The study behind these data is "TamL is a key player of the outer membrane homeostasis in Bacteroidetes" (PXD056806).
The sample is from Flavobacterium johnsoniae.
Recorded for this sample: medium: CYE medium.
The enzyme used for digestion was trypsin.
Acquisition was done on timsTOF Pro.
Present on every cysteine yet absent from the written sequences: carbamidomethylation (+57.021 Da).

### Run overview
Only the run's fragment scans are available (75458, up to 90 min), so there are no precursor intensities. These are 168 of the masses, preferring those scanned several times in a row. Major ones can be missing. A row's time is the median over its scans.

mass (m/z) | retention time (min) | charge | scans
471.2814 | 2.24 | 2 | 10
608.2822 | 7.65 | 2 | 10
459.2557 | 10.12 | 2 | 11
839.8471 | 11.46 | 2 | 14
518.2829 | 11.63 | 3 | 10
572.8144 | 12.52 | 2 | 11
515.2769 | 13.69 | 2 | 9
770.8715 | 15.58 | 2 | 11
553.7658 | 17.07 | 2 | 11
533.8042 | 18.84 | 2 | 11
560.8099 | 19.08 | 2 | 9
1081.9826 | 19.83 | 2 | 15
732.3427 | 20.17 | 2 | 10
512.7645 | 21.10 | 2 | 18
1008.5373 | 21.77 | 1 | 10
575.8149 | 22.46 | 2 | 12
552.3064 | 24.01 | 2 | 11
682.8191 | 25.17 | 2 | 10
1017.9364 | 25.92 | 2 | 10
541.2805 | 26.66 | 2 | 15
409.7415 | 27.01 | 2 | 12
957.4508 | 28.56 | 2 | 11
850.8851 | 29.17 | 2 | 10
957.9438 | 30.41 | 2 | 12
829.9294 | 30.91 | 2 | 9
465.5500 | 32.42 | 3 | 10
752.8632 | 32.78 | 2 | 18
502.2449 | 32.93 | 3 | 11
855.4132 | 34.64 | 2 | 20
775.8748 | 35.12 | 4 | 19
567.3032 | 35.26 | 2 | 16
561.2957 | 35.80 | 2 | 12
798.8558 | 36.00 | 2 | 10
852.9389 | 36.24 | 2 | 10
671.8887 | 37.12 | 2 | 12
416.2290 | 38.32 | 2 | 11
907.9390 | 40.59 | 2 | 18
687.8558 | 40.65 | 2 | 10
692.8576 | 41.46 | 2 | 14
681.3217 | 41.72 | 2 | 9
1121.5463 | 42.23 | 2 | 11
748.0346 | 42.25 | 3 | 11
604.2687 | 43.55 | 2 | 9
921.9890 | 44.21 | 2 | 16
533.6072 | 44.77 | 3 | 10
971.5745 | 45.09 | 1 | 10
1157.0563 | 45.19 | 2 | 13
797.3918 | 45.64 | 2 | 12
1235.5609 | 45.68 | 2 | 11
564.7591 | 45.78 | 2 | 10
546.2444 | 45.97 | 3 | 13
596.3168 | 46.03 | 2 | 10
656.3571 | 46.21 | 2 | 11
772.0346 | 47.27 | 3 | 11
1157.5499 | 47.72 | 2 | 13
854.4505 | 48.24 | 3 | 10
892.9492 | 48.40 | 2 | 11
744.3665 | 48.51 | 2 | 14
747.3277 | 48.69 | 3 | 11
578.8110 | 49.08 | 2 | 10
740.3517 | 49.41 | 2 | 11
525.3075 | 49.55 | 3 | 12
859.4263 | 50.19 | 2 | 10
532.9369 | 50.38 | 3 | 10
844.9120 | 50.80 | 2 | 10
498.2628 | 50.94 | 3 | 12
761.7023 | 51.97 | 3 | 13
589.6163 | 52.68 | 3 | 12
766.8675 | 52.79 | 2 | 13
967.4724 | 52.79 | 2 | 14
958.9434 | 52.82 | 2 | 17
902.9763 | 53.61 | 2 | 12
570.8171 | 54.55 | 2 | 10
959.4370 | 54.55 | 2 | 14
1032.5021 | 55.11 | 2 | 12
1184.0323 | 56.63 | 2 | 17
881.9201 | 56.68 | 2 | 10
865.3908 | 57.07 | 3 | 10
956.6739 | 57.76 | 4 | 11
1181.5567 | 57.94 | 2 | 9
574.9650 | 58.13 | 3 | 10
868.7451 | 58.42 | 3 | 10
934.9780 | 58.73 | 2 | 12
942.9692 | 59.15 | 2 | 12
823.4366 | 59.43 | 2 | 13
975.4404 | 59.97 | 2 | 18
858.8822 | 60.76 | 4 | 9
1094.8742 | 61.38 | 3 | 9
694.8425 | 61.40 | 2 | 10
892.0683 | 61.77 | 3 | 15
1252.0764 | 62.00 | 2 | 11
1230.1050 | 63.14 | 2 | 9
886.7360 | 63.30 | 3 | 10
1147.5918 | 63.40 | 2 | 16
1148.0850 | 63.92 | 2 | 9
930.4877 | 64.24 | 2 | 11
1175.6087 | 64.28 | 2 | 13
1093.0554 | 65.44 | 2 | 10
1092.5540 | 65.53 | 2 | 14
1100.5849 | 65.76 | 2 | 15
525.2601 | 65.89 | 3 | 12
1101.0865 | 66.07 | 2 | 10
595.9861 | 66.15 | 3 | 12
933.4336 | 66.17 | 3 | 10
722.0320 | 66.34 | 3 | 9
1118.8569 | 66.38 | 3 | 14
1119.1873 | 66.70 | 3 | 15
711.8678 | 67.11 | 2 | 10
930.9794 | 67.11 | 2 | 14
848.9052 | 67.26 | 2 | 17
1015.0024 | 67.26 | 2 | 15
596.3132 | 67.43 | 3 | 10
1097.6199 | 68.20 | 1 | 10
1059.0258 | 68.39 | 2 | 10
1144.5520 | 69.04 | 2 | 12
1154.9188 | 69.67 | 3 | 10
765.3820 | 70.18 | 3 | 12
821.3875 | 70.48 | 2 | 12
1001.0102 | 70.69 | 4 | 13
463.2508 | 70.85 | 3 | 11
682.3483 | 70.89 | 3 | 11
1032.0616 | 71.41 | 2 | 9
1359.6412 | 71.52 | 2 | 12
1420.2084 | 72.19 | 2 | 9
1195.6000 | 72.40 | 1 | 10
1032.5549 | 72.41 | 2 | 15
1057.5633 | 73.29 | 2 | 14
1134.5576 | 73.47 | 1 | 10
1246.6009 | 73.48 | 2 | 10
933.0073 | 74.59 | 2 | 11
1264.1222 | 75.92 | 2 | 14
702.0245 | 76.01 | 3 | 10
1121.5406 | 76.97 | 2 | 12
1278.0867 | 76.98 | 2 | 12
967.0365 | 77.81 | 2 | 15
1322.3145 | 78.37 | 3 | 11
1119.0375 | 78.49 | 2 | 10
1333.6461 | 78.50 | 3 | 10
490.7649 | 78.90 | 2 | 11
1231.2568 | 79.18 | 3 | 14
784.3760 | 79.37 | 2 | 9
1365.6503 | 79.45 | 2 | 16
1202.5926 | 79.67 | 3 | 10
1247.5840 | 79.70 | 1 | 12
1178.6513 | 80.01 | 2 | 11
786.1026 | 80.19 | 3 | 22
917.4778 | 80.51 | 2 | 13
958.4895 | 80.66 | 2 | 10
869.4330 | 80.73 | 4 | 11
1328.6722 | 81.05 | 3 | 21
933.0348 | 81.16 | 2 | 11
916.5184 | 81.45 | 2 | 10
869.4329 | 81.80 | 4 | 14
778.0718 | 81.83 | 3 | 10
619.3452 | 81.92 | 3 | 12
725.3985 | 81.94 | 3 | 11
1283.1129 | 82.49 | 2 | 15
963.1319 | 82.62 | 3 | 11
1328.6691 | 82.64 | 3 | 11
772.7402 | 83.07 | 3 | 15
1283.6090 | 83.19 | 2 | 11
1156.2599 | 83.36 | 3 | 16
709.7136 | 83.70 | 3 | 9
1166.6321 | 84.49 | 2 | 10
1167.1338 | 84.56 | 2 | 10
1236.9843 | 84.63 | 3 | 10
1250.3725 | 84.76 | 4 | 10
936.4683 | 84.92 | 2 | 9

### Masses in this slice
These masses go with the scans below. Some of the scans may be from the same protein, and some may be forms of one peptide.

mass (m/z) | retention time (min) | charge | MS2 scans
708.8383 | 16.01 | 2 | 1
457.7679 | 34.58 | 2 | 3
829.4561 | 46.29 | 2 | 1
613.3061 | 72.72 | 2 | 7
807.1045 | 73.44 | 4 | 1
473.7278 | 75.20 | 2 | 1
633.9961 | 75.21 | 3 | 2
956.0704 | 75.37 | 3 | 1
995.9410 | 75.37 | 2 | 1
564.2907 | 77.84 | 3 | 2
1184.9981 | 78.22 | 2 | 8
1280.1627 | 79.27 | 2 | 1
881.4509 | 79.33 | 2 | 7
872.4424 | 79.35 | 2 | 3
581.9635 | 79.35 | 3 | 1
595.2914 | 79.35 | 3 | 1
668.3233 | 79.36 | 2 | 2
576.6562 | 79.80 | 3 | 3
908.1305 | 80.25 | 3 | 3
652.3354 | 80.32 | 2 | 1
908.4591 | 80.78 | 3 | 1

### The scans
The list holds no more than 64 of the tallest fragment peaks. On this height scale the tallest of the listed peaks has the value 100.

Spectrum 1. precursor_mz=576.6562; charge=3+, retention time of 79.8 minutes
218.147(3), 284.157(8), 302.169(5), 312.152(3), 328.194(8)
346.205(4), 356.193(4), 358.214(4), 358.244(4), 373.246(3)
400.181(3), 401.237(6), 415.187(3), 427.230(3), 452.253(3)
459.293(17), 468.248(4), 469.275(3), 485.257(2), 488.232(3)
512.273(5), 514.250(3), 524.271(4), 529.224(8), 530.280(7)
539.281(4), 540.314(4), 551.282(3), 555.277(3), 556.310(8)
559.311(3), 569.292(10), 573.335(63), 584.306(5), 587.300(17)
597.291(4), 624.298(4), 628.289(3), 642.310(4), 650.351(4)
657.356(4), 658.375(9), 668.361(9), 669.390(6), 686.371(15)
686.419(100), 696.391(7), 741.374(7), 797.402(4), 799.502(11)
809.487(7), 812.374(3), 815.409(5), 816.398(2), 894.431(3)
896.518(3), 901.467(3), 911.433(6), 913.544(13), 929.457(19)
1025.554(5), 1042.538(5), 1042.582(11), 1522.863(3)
Peak assignments: y6 = 686.419; y5 = 573.335; b9 = 929.457; b6 = 587.300; y4 = 459.293; b7 = 686.371; y8 = 913.544; y7 = 799.502; y9 = 1042.582; b6-H2O = 569.292; b7-H2O = 668.361; a7 = 658.375; y3-H2O = 328.194; b3-H2O = 284.157; y5-NH3 = 556.310; b5 = 530.280; y6-NH3 = 669.390; b9-H2O = 911.433; b4 = 401.237; b5-H2O = 512.273; b10 = 1042.538; b3 = 302.169; y9-NH3 = 1025.554; b8 = 815.409; y3 = 346.205; b8-H2O = 797.402; int(NLQ) = 356.193; int(GVEN) = 400.181; int(NLQA) = 427.230; a4 = 373.246; y2 = 218.147; y8-NH3 = 896.518; y14-NH3 = 1522.863; int(LNLQ) = 469.275; a6 = 559.311
Shortlist: {"TSLVEGVENILNLQAK": "firm"}

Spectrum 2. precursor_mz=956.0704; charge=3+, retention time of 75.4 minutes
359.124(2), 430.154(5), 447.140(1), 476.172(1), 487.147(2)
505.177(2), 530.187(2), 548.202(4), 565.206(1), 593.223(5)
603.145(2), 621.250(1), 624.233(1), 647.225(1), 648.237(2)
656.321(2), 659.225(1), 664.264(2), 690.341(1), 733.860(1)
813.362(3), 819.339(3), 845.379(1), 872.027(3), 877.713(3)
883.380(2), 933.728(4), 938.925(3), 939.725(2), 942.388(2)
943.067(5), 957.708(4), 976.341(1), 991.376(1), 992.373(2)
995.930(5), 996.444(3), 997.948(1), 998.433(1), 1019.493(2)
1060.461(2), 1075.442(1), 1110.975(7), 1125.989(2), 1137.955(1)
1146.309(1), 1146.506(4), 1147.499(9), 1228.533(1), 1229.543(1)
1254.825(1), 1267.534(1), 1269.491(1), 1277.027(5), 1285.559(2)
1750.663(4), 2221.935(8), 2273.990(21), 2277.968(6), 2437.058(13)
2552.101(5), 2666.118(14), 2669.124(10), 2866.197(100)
Peak assignments: precursor = 2866.197; y18 = 2273.990; y21 = 2666.118; y19 = 2437.058; b5 = 593.223; y15^2 = 995.930; b4 = 430.154; y20 = 2552.101; y16^2 = 1060.461; b6 = 664.264; int(END) = 359.124; y11^2 = 733.860; b6-NH3 = 647.225; b11 = 1269.491; y5 = 690.341; y20-H2O^2 = 1267.534; b9 = 991.376
Shortlist: {"AENDYAT[-18.0106]EDFMMWYVAEQREEEK": "good"}

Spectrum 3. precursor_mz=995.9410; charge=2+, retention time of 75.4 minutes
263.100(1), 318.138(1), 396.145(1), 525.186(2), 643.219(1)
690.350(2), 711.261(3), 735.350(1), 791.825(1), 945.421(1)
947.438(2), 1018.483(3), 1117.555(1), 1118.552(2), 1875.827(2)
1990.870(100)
Peak assignments: precursor = 1990.870; y8 = 1018.483; b5 = 711.261; y7 = 947.438; y14 = 1875.827; b4 = 525.186; y5 = 690.350; b2 = 263.100; y9 = 1117.555
Shortlist: {"DFMMWYVAEQREEEK": "good"}

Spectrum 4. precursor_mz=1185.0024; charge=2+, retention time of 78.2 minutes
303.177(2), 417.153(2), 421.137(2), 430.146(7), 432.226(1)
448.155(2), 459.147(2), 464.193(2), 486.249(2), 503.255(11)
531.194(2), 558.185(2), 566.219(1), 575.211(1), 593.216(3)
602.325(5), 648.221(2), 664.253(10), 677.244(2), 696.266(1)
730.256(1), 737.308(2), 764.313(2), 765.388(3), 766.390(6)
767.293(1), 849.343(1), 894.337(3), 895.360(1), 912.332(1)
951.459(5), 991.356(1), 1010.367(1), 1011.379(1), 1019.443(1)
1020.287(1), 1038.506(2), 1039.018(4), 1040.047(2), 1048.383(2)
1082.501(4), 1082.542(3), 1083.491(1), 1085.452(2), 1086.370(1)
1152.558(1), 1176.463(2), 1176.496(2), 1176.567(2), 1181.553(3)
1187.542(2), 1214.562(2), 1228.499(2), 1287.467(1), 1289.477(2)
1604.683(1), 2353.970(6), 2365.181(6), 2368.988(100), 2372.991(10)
Peak assignments: y4 = 503.255; b6 = 664.253; y7 = 951.459; y5 = 602.325; y8 = 1082.501; y6 = 765.388; b8 = 894.337; b5 = 593.216; y2 = 303.177; precursor-NH3^2 = 1176.496; b11 = 1287.467; y12 = 1604.683; b9-H2O = 991.356; y3 = 432.226; b5-H2O = 575.211
Shortlist: {"AENDYATEDFMMWYVAEQR": "firm"}

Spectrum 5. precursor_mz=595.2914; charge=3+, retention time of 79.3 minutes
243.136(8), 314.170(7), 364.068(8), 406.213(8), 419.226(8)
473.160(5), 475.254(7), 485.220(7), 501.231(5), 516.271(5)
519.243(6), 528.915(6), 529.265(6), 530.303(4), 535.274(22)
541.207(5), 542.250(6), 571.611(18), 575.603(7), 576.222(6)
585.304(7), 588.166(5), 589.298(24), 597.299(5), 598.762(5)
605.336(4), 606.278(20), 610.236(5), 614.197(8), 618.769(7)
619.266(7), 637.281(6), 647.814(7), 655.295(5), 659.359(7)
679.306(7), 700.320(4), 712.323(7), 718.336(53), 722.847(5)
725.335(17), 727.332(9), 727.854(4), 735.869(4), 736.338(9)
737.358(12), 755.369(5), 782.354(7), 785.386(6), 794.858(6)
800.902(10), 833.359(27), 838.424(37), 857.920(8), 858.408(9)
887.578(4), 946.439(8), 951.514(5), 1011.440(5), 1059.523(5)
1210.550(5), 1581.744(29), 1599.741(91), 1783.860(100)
Peak assignments: precursor = 1783.860; y14 = 1599.741; y7 = 718.336; b7 = 838.424; y14-H2O = 1581.744; y8 = 833.359; y6 = 589.298; y15^3 = 571.611; b6 = 725.335; y13-NH3^2 = 727.332; y9 = 946.439; y5 = 475.254; b3 = 314.170; y12^2 = 679.306; y10 = 1059.523; b8 = 951.514; y11 = 1210.550; y13^2 = 735.869; y7-H2O = 700.320
Shortlist: {"ALELFELIDENEAAGK and a sodium ion in place of a proton (+21.982 Da), position not fixed by the fragments": "good"}

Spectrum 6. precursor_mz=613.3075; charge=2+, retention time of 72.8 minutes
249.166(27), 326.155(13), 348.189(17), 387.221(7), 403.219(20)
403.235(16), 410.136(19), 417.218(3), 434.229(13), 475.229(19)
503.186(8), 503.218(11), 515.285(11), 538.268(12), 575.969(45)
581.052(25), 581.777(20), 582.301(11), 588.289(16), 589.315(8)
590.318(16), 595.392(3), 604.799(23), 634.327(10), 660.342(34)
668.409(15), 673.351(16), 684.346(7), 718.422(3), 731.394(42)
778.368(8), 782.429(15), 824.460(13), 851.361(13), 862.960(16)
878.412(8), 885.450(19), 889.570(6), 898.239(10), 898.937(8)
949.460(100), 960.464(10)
Peak assignments: y8 = 949.460; y6 = 731.394; y5 = 660.342; precursor-NH3^2 = 604.799; y8^2 = 475.229; b3 = 348.189; y3 = 403.235; y7 = 878.412; y4 = 589.315
Shortlist: {"YLAM[+15.9949]AAWLDR": "firm"}

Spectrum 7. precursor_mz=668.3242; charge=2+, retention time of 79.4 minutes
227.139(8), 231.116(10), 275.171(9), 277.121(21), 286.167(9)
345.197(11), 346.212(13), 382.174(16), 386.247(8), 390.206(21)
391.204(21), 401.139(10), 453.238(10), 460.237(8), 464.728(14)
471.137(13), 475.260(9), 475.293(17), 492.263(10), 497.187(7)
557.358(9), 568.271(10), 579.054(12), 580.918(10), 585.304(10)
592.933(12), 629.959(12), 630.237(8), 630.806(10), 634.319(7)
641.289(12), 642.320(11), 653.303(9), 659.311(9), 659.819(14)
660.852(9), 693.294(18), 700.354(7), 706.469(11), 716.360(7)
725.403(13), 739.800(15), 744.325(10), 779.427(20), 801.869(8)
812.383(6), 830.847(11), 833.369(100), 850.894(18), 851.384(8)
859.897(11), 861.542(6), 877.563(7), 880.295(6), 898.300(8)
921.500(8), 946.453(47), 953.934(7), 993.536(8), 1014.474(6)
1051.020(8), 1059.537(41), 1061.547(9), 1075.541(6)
Against scan 5, the neutral mass is about 448.22 Da lighter. Recurring here: that scan's y5, y8, y9 and y10. Shifted by that mass: scan 5's b6 to 277.121 (b2 here), b7 to 390.206 (b3 here).
Peak assignments: y8 = 833.369; y9 = 946.453; y10 = 1059.537; b3 = 390.206; b2 = 277.121; precursor-NH3^2 = 659.819; y9-H2O^2 = 464.728; y4 = 346.212; y5 = 475.260; y3 = 275.171
Shortlist: {"FELIDENEAAGK": "firm"}

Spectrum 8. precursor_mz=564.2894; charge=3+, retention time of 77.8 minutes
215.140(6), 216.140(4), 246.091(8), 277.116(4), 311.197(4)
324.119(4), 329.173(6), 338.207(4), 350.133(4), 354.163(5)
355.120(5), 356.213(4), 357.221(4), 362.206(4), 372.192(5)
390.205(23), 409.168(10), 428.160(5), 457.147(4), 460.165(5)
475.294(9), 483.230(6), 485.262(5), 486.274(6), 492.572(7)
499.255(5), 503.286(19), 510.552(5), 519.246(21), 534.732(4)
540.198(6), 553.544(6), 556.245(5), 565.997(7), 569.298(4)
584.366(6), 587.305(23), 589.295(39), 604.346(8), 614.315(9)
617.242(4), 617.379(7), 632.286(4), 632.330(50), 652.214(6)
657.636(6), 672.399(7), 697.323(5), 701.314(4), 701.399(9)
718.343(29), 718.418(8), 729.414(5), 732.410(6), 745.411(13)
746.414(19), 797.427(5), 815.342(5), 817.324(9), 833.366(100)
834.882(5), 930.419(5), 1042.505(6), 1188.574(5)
Against scan 7, the neutral mass is about 355.21 Da heavier. Shared peaks include scan 7's y8. Shifted by that mass: that scan's b2 to 632.330 (b5 here), b3 to 745.411 (b6 here).
Peak assignments: y8 = 833.366; b5 = 632.330; y6 = 589.295; y7 = 718.343; int(ELF) = 390.205; int(ELFE) = 519.246; b4 = 503.286; b6 = 745.411; a4 = 475.294; b5-H2O = 614.315; a2 = 215.140; y10-NH3 = 1042.505; int(ELF-H2O) = 372.192; y11 = 1188.574; b3 = 356.213; y7-NH3 = 701.314; int(FE) = 277.116; b3-H2O = 338.207
Shortlist: {"LELFELIDENEAAGK": "firm"}

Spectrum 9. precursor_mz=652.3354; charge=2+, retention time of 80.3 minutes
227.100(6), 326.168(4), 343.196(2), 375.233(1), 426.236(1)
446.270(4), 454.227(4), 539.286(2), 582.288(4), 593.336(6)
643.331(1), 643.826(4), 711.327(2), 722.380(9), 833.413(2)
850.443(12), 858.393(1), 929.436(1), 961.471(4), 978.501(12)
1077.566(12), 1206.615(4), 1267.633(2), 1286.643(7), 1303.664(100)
Peak assignments: precursor = 1303.664; y7 = 850.443; y8 = 978.501; y9 = 1077.566; y6 = 722.380; y5 = 593.336; b2 = 227.100; y8-NH3 = 961.471; b5 = 582.288; b3 = 326.168; precursor-NH3^2 = 643.826; b4 = 454.227; y10 = 1206.615; y4 = 446.270; b6 = 711.327; y7-NH3 = 833.413; y9^2 = 539.286; precursor-H2O^2 = 643.331; y3 = 375.233; a4 = 426.236; b8 = 929.436; b7 = 858.393
Shortlist: {"PEVQQEFASLR": "firm"}

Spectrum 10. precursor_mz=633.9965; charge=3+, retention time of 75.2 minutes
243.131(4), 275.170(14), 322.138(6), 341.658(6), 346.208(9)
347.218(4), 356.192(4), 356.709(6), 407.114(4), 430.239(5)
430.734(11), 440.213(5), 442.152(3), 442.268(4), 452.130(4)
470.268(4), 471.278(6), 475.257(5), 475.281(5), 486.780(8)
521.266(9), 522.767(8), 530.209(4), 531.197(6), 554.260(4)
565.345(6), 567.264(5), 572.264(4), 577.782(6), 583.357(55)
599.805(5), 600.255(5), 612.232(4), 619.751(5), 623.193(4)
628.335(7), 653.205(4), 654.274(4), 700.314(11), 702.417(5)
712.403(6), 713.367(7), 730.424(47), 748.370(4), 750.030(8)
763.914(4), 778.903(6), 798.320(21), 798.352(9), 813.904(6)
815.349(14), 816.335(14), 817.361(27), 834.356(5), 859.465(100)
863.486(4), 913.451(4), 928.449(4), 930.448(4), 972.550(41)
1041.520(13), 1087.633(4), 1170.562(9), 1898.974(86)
Peak assignments: b7 = 859.465; b5 = 583.357; b6 = 730.424; b8 = 972.550; y8-NH3 = 798.320; y8 = 815.349; y3 = 275.170; y10 = 1041.520; y7 = 700.314; y10^2 = 521.266; y11 = 1170.562; y4 = 346.208; b8^2 = 486.780; b12^2 = 713.367; precursor-NH3^3 = 628.335; b6-H2O^2 = 356.709; y7-H2O^2 = 341.658; b6-H2O = 712.403; b5-H2O = 565.345; b7^2 = 430.239; y5 = 475.257; b4 = 470.268; y6-NH3 = 572.264; y9 = 928.449
Shortlist: {"RALELFELIDE[-18.0106]NEAAGK": "tentative", "RALELFELID[-18.0106]ENEAAGK": "tentative"}

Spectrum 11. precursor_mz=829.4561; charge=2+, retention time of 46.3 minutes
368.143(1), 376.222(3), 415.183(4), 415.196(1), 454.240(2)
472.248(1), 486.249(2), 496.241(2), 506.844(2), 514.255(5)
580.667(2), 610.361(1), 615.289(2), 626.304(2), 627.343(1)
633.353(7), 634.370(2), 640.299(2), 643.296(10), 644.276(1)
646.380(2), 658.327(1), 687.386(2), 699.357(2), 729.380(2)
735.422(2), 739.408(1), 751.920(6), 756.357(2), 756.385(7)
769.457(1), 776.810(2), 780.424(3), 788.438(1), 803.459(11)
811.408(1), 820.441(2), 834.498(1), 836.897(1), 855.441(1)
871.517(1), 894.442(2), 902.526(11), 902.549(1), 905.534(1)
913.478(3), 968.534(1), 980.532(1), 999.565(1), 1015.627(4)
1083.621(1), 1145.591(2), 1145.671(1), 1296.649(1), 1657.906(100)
Peak assignments: precursor = 1657.906; y8 = 902.526; b5 = 643.296; b6 = 756.385; b4 = 514.255; y9 = 1015.627; b4-H2O = 496.241; precursor-H2O^2 = 820.441; y13-NH3^2 = 735.422; b8-NH3 = 980.532
Shortlist: {"[+42.0106]-ETLQEILKENATVK": "tentative"}

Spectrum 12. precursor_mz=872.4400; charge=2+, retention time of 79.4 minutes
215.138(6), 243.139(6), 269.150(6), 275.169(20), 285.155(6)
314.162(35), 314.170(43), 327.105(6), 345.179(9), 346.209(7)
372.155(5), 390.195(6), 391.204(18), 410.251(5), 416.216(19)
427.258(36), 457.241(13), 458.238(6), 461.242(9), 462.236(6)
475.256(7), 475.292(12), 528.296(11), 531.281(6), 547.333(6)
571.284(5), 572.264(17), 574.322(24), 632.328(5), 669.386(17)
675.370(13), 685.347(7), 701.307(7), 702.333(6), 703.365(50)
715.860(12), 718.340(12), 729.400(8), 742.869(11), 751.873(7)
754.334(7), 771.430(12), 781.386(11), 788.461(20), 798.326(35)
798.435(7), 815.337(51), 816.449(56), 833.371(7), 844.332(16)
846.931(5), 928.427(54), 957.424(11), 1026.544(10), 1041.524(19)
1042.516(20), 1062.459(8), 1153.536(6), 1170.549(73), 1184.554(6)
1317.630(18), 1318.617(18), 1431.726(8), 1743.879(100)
Compared with scan 5, the neutral mass is about 39.99 Da lighter. Recurring here: scan 5's b3, y5 and y7. Shifted by that mass, divided by the ion's charge: scan 5's y11 to 1170.549, y13^2 to 715.860.
Peak assignments: precursor = 1743.879; y11 = 1170.549; b7 = 816.449; y9 = 928.427; y8 = 815.337; b6 = 703.365; b3 = 314.170; b4 = 427.258; y8-NH3 = 798.326; b5 = 574.322; y3 = 275.169; y10 = 1041.524; y12 = 1317.630; y6-NH3 = 572.264; a6 = 675.370; y5-H2O = 457.241; y13^2 = 715.860; y7 = 718.340; b9 = 1026.544; y4 = 346.209; y5 = 475.256; b7-H2O = 798.435; b6-H2O = 685.347; y7-NH3 = 701.307; y11-NH3 = 1153.536; y6-H2O = 571.284
Shortlist: {"ALELFELID[-18.0106]ENEAAGK": "good"}

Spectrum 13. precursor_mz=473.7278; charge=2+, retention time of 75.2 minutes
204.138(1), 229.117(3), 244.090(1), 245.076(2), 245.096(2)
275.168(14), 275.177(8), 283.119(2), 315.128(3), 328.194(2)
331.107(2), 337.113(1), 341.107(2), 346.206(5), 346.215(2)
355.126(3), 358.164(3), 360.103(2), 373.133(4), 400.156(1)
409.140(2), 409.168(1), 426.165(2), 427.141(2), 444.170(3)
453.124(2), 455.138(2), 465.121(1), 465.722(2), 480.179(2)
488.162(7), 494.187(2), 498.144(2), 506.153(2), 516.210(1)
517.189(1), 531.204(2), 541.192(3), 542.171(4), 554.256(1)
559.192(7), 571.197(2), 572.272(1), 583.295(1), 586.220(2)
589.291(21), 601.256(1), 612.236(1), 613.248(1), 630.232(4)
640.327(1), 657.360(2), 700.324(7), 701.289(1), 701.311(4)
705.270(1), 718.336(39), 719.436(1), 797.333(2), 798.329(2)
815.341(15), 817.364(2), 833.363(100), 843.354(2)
Relative to scan 7, the neutral mass is about 389.19 Da lighter. Recurring here: scan 7's y3, y4 and y8.
Peak assignments: y8 = 833.363; y7 = 718.336; y6 = 589.291; y8-H2O = 815.341; y3 = 275.168; y7-H2O = 700.324; int(DENE) = 488.162; y4 = 346.206; int(ENE) = 373.133; y7-NH3 = 701.311; b2 = 229.117; int(NEA) = 315.128; int(ENEA) = 444.170; int(ENE-H2O) = 355.126; b3 = 358.164; int(DE) = 245.076; y2 = 204.138; b5 = 601.256; y6-NH3 = 572.272
Shortlist: {"IDENEAAGK": "firm"}

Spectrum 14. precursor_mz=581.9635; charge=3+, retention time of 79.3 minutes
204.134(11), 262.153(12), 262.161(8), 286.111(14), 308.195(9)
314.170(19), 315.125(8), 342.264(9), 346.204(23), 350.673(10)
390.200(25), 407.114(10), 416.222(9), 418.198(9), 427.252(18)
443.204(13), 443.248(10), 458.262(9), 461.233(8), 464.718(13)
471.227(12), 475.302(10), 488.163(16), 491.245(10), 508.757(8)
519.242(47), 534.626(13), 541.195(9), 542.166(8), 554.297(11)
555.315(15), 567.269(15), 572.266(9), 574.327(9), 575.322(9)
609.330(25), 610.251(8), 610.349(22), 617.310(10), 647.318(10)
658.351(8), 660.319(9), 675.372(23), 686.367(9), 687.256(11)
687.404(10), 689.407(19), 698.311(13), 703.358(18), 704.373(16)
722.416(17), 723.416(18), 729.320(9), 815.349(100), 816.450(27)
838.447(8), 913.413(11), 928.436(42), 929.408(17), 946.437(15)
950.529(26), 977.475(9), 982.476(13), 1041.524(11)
Peak assignments: y8 = 815.349; int(ELFE) = 519.242; y9 = 928.436; b7 = 816.450; int(ELF) = 390.200; y4 = 346.204; a6 = 675.372; b3 = 314.170; b6 = 703.358; b4 = 427.252; y9^2 = 464.718; y10 = 1041.524; y2 = 204.134; y7-H2O^2 = 350.673; y6-NH3 = 572.266; b5 = 574.327
Shortlist: {"ALELFELID[-18.0106]ENEAAGK": "tentative", "ALELFELIDE[-18.0106]NEAAGK": "tentative", "ALELFELIDENE[-18.0106]AAGK": "speculative"}

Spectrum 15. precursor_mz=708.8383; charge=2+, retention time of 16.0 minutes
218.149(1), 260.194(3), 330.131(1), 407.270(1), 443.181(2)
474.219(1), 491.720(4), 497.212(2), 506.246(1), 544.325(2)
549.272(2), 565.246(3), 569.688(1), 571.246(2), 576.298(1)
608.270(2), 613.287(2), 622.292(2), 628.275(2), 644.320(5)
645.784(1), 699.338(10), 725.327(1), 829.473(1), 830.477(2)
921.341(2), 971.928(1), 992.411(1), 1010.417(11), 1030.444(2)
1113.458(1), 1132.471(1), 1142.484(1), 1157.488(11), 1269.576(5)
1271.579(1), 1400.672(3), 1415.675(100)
Peak assignments: b8 = 1010.417; b9 = 1157.488; y10^2 = 644.320; y2 = 260.194; y4 = 544.325; b8-H2O = 992.411; y6 = 829.473; b3 = 330.131; y3 = 407.270
Shortlist: {"Q[+0.9840]AEEEREHFLK": "firm"}

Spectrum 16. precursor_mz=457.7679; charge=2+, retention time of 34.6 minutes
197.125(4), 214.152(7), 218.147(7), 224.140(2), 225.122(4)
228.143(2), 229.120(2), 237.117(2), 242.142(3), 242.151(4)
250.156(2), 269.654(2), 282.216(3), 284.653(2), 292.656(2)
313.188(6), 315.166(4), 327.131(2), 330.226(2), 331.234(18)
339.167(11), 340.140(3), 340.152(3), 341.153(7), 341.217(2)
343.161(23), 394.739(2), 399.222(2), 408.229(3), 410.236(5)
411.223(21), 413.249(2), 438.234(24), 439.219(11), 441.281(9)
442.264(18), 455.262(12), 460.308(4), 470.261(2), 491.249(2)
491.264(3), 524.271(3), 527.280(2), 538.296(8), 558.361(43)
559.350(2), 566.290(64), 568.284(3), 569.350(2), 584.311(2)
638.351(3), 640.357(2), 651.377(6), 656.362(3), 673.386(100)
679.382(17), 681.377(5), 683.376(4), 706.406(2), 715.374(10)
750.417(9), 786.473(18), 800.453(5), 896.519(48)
Peak assignments: y6 = 673.386; b5-H2O = 566.290; y5 = 558.361; b4-H2O = 438.234; int(DVQ) = 343.161; y4-NH3 = 442.264; y7 = 786.473; y3 = 331.234; b6-H2O = 679.382; b3-H2O = 339.167; b4-NH3 = 439.219; b7-H2O = 750.417; y4-H2O = 441.281; a2 = 214.152; y2 = 218.147; int(QIA) = 313.188; b2 = 242.151; b2-NH3 = 225.122; y6-NH3 = 656.362; b3-NH3 = 340.152; b5 = 584.311; b2-H2O = 224.140; int(LD) = 229.120; int(VQI) = 341.217
Shortlist: {"QLDVQIAK": "firm"}

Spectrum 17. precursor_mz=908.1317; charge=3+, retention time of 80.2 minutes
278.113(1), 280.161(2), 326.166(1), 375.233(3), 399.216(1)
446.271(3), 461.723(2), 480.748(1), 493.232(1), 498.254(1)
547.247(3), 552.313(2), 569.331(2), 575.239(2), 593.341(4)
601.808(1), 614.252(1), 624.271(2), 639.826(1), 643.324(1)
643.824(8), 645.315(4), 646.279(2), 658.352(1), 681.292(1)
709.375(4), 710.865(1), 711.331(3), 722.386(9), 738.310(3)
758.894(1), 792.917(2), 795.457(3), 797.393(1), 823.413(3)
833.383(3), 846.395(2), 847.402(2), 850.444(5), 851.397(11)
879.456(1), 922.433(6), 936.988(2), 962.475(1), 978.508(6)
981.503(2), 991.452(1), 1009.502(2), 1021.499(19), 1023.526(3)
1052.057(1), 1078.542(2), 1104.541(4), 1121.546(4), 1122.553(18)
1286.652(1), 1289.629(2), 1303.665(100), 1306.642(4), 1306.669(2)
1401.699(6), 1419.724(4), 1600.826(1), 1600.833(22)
Compared with scan 9, this peptide measures about 1418.72 Da heavier. Recurring here: that scan's y3, y4, y5, y6, y7 and y8.
Peak assignments: y11 = 1303.665; y14 = 1600.833; b10 = 1021.499; b11 = 1122.553; b8 = 851.397; y6 = 722.386; y11-NH3^2 = 643.824; b9 = 922.433; y8 = 978.508; b14-H2O = 1401.699; y7 = 850.444; b11-H2O = 1104.541; b13 = 1306.642; y5 = 593.341; b14 = 1419.724; int(PEVQQE) = 711.331; b7 = 738.310; b8-H2O = 833.383; y4 = 446.271; y3 = 375.233; b5 = 624.271; y11-NH3 = 1286.652; y8-H2O^2 = 480.748; b6 = 681.292; y11-H2O^2 = 643.324; b4 = 493.232
Shortlist: {"YITDMGGIAVTPSIPEVQQEFASLR": "firm"}

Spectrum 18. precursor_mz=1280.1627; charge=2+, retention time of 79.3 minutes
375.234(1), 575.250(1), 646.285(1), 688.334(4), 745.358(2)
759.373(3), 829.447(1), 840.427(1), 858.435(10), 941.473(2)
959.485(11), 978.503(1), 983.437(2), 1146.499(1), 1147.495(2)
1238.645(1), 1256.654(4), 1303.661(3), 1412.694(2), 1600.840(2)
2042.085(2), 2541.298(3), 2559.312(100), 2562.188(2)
Relative to scan 17, this peptide measures about 163.06 Da lighter. Shared peaks include that scan's y3, y8, y11 and y14. Shifted by that mass: that scan's b7 to 575.250 (b6 here), b8 to 688.334 (b7 here), b9 to 759.373 (b8 here), b10 to 858.435 (b9 here), b11 to 959.485 (b10 here).
Peak assignments: precursor = 2559.312; b10 = 959.485; b9 = 858.435; b13 = 1256.654; b7 = 688.334; b8 = 759.373; y11 = 1303.661; y14 = 1600.840; b10-H2O = 941.473; y19 = 2042.085; y8 = 978.503; b13-H2O = 1238.645; b6 = 575.250; y3 = 375.234; b9-H2O = 840.427
Shortlist: {"ITDMGGIAVTPSIPEVQQEFASLR": "good"}

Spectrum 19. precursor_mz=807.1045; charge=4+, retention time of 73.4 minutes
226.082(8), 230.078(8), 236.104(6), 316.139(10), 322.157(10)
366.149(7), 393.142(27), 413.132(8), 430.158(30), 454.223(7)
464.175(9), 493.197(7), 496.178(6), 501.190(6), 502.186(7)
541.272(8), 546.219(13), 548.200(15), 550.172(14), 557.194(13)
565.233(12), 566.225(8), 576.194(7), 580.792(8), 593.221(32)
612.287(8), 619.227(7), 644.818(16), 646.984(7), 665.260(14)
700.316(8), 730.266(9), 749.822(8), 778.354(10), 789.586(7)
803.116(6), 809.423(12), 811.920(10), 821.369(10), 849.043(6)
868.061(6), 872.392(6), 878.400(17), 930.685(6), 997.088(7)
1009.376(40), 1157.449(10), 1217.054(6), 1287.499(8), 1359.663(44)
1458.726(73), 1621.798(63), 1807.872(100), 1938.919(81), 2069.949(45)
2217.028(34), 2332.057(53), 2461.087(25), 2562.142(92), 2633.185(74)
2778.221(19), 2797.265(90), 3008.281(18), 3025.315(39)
Against scan 4, this peptide measures about 856.40 Da heavier. Recurring here: scan 4's b5. Shifted by that mass: that scan's y4 to 1359.663 (y11 here), y5 to 1458.726 (y12 here), y6 to 1621.798 (y13 here), y7 to 1807.872 (y14 here), y8 to 1938.919 (y15 here).
Peak assignments: y14 = 1807.872; y20 = 2562.142; y15 = 1938.919; y21 = 2633.185; y12 = 1458.726; y13 = 1621.798; y18 = 2332.057; y16 = 2069.949; y11 = 1359.663; b9 = 1009.376; y24 = 3025.315; y17 = 2217.028; b5 = 593.221; b4 = 430.158; int(NDY) = 393.142; y19 = 2461.087; y22-H2O = 2778.221; y24-NH3 = 3008.281; y21^3 = 878.400; y10^2 = 644.818; y13^3 = 541.272; int(ND) = 230.078; b11 = 1287.499; b4-NH3 = 413.132; int(TEDF) = 493.197; b5-NH3 = 576.194; y15^3 = 646.984
Shortlist: {"AENDYATEDFMMWYVAEQREEEKNAR": "firm"}

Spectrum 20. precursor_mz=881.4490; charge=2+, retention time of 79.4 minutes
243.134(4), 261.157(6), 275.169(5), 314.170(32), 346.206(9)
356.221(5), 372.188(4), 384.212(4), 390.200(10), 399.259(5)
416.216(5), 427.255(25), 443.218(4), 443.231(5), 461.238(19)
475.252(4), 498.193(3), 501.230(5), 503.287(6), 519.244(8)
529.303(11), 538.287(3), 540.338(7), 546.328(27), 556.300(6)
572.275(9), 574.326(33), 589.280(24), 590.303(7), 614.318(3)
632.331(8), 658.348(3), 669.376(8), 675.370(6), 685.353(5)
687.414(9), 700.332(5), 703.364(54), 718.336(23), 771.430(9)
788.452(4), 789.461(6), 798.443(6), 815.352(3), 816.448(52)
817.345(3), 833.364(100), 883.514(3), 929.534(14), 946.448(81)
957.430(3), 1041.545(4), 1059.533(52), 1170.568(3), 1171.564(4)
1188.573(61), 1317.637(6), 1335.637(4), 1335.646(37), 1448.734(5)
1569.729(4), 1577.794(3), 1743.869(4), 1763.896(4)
Compared with scan 12, this peptide measures about 18.02 Da heavier. Recurring here: scan 12's b4, b5, b6, b7, y3, y4, y5 and y7. Moved by the same mass: that scan's y8 to 833.364, y9 to 946.448, y10 to 1059.533, y11 to 1188.573, y12 to 1335.646.
Peak assignments: y8 = 833.364; y9 = 946.448; y11 = 1188.573; b6 = 703.364; b7 = 816.448; y10 = 1059.533; y12 = 1335.646; b5 = 574.326; b3 = 314.170; a5 = 546.328; b4 = 427.255; y7 = 718.336; b8 = 929.534; int(ELF) = 390.200; y4 = 346.206; int(ELFE) = 519.244; a6 = 675.370; int(LELF) = 503.287; b7-H2O = 798.443; y12-H2O = 1317.637; a4 = 399.259; y7-H2O = 700.332; y13 = 1448.734; y3 = 275.169; b6-H2O = 685.353; y5 = 475.252; a7 = 788.452; int(LE) = 243.134; y8-H2O = 815.352; y11-H2O = 1170.568
Shortlist: {"ALELFELIDENEAAGK": "firm"}

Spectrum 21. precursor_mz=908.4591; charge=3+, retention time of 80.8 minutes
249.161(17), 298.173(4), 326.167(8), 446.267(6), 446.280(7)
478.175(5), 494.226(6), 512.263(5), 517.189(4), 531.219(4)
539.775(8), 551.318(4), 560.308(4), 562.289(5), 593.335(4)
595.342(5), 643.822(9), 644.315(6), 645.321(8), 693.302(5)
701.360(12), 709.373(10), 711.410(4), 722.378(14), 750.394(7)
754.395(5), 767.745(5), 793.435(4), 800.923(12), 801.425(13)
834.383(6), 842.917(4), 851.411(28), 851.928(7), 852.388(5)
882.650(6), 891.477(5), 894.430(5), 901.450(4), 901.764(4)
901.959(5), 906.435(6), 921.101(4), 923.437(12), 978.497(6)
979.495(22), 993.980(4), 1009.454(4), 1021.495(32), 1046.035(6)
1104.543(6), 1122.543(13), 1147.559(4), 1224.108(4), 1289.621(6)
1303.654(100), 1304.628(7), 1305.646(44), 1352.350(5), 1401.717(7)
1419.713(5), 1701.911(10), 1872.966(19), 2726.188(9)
Relative to scan 17, this peptide measures about 0.98 Da heavier. The peaks in common include that scan's b8, b10, b11, b14, y4, y5 and y6. Moved by the same mass: that scan's y8 to 979.495, y11 to 1304.628.
Peak assignments: b10 = 1021.495; b8 = 851.411; y8 = 979.495; b18 = 1872.966; a2 = 249.161; y6 = 722.378; y14^2 = 801.425; b11 = 1122.543; y12^2 = 709.373; y11-H2O^2 = 643.822; y9^2 = 539.775; int(PEV) = 326.167; y11 = 1304.628; b14-H2O = 1401.717; y15^2 = 851.928; y4 = 446.267; y11-NH3^2 = 644.315; y7-NH3 = 834.383; b11-H2O = 1104.543; y16^2 13C = 901.959; b14 = 1419.713; y23^2 = 1224.108; y5 = 593.335; y15-H2O^2 = 842.917; int(VTP) = 298.173; y16^2 = 901.450
Shortlist: {"YITDMGGIAVTPSIPEVQQ[+0.9840]EFASLR": "firm"}

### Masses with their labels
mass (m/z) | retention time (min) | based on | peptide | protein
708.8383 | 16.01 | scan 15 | Q[+0.9840]AEEEREHFLK | Ferritin (A5FM49)
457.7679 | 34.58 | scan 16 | QLDVQIAK | Ferritin (A5FM49)
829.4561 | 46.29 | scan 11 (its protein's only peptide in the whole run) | [+42.0106]-ETLQEILKENATVK (uncertain) | Uncharacterized protein (A0A1J7BXE0), if the peptide is right (rests on one peptide)
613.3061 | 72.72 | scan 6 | YLAM[+15.9949]AAWLDR | Ferritin (A5FM49)
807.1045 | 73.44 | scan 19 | AENDYATEDFMMWYVAEQREEEKNAR | Ferritin (A5FM49)
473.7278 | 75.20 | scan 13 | IDENEAAGK | Ferritin (A5FM49)
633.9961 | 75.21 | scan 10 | RALELFELIDE[-18.0106]NEAAGK (site uncertain) | Ferritin (A5FM49)
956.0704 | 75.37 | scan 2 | AENDYAT[-18.0106]EDFMMWYVAEQREEEK | Ferritin (A5FM49)
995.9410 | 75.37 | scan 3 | DFMMWYVAEQREEEK | Ferritin (A5FM49)
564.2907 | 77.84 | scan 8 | LELFELIDENEAAGK | Ferritin (A5FM49)
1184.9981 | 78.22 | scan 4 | AENDYATEDFMMWYVAEQR | Ferritin (A5FM49)
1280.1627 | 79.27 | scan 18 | ITDMGGIAVTPSIPEVQQEFASLR | Ferritin (A5FM49)
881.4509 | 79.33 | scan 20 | ALELFELIDENEAAGK | Ferritin (A5FM49)
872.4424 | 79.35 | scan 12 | ALELFELID[-18.0106]ENEAAGK | Ferritin (A5FM49)
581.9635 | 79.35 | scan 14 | ALELFELID[-18.0106]ENEAAGK (site uncertain) | Ferritin (A5FM49)
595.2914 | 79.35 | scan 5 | ALELFELIDENEAAGK with a sodium ion in place of a proton (+21.982 Da); the site is not settled | Ferritin (A5FM49)
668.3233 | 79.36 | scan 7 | FELIDENEAAGK | Ferritin (A5FM49)
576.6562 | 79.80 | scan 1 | TSLVEGVENILNLQAK | Ferritin (A5FM49)
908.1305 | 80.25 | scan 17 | YITDMGGIAVTPSIPEVQQEFASLR | Ferritin (A5FM49)
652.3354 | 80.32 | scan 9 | PEVQQEFASLR | Ferritin (A5FM49)
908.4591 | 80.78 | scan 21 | YITDMGGIAVTPSIPEVQQ[+0.9840]EFASLR | Ferritin (A5FM49)

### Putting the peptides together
- Scans 1, 2, 3, 4, 5, 6, 7, 8, 9, 10, 12, 13, 14, 15, 16, 17, 18, 19, 20 and 21: 16 peptides of Ferritin (Fjoh_0690, A5FM49). These scans cover residues 9-24, 33-42, 55-65, 69-93, 119-161 and 163-170 of its 172 residues.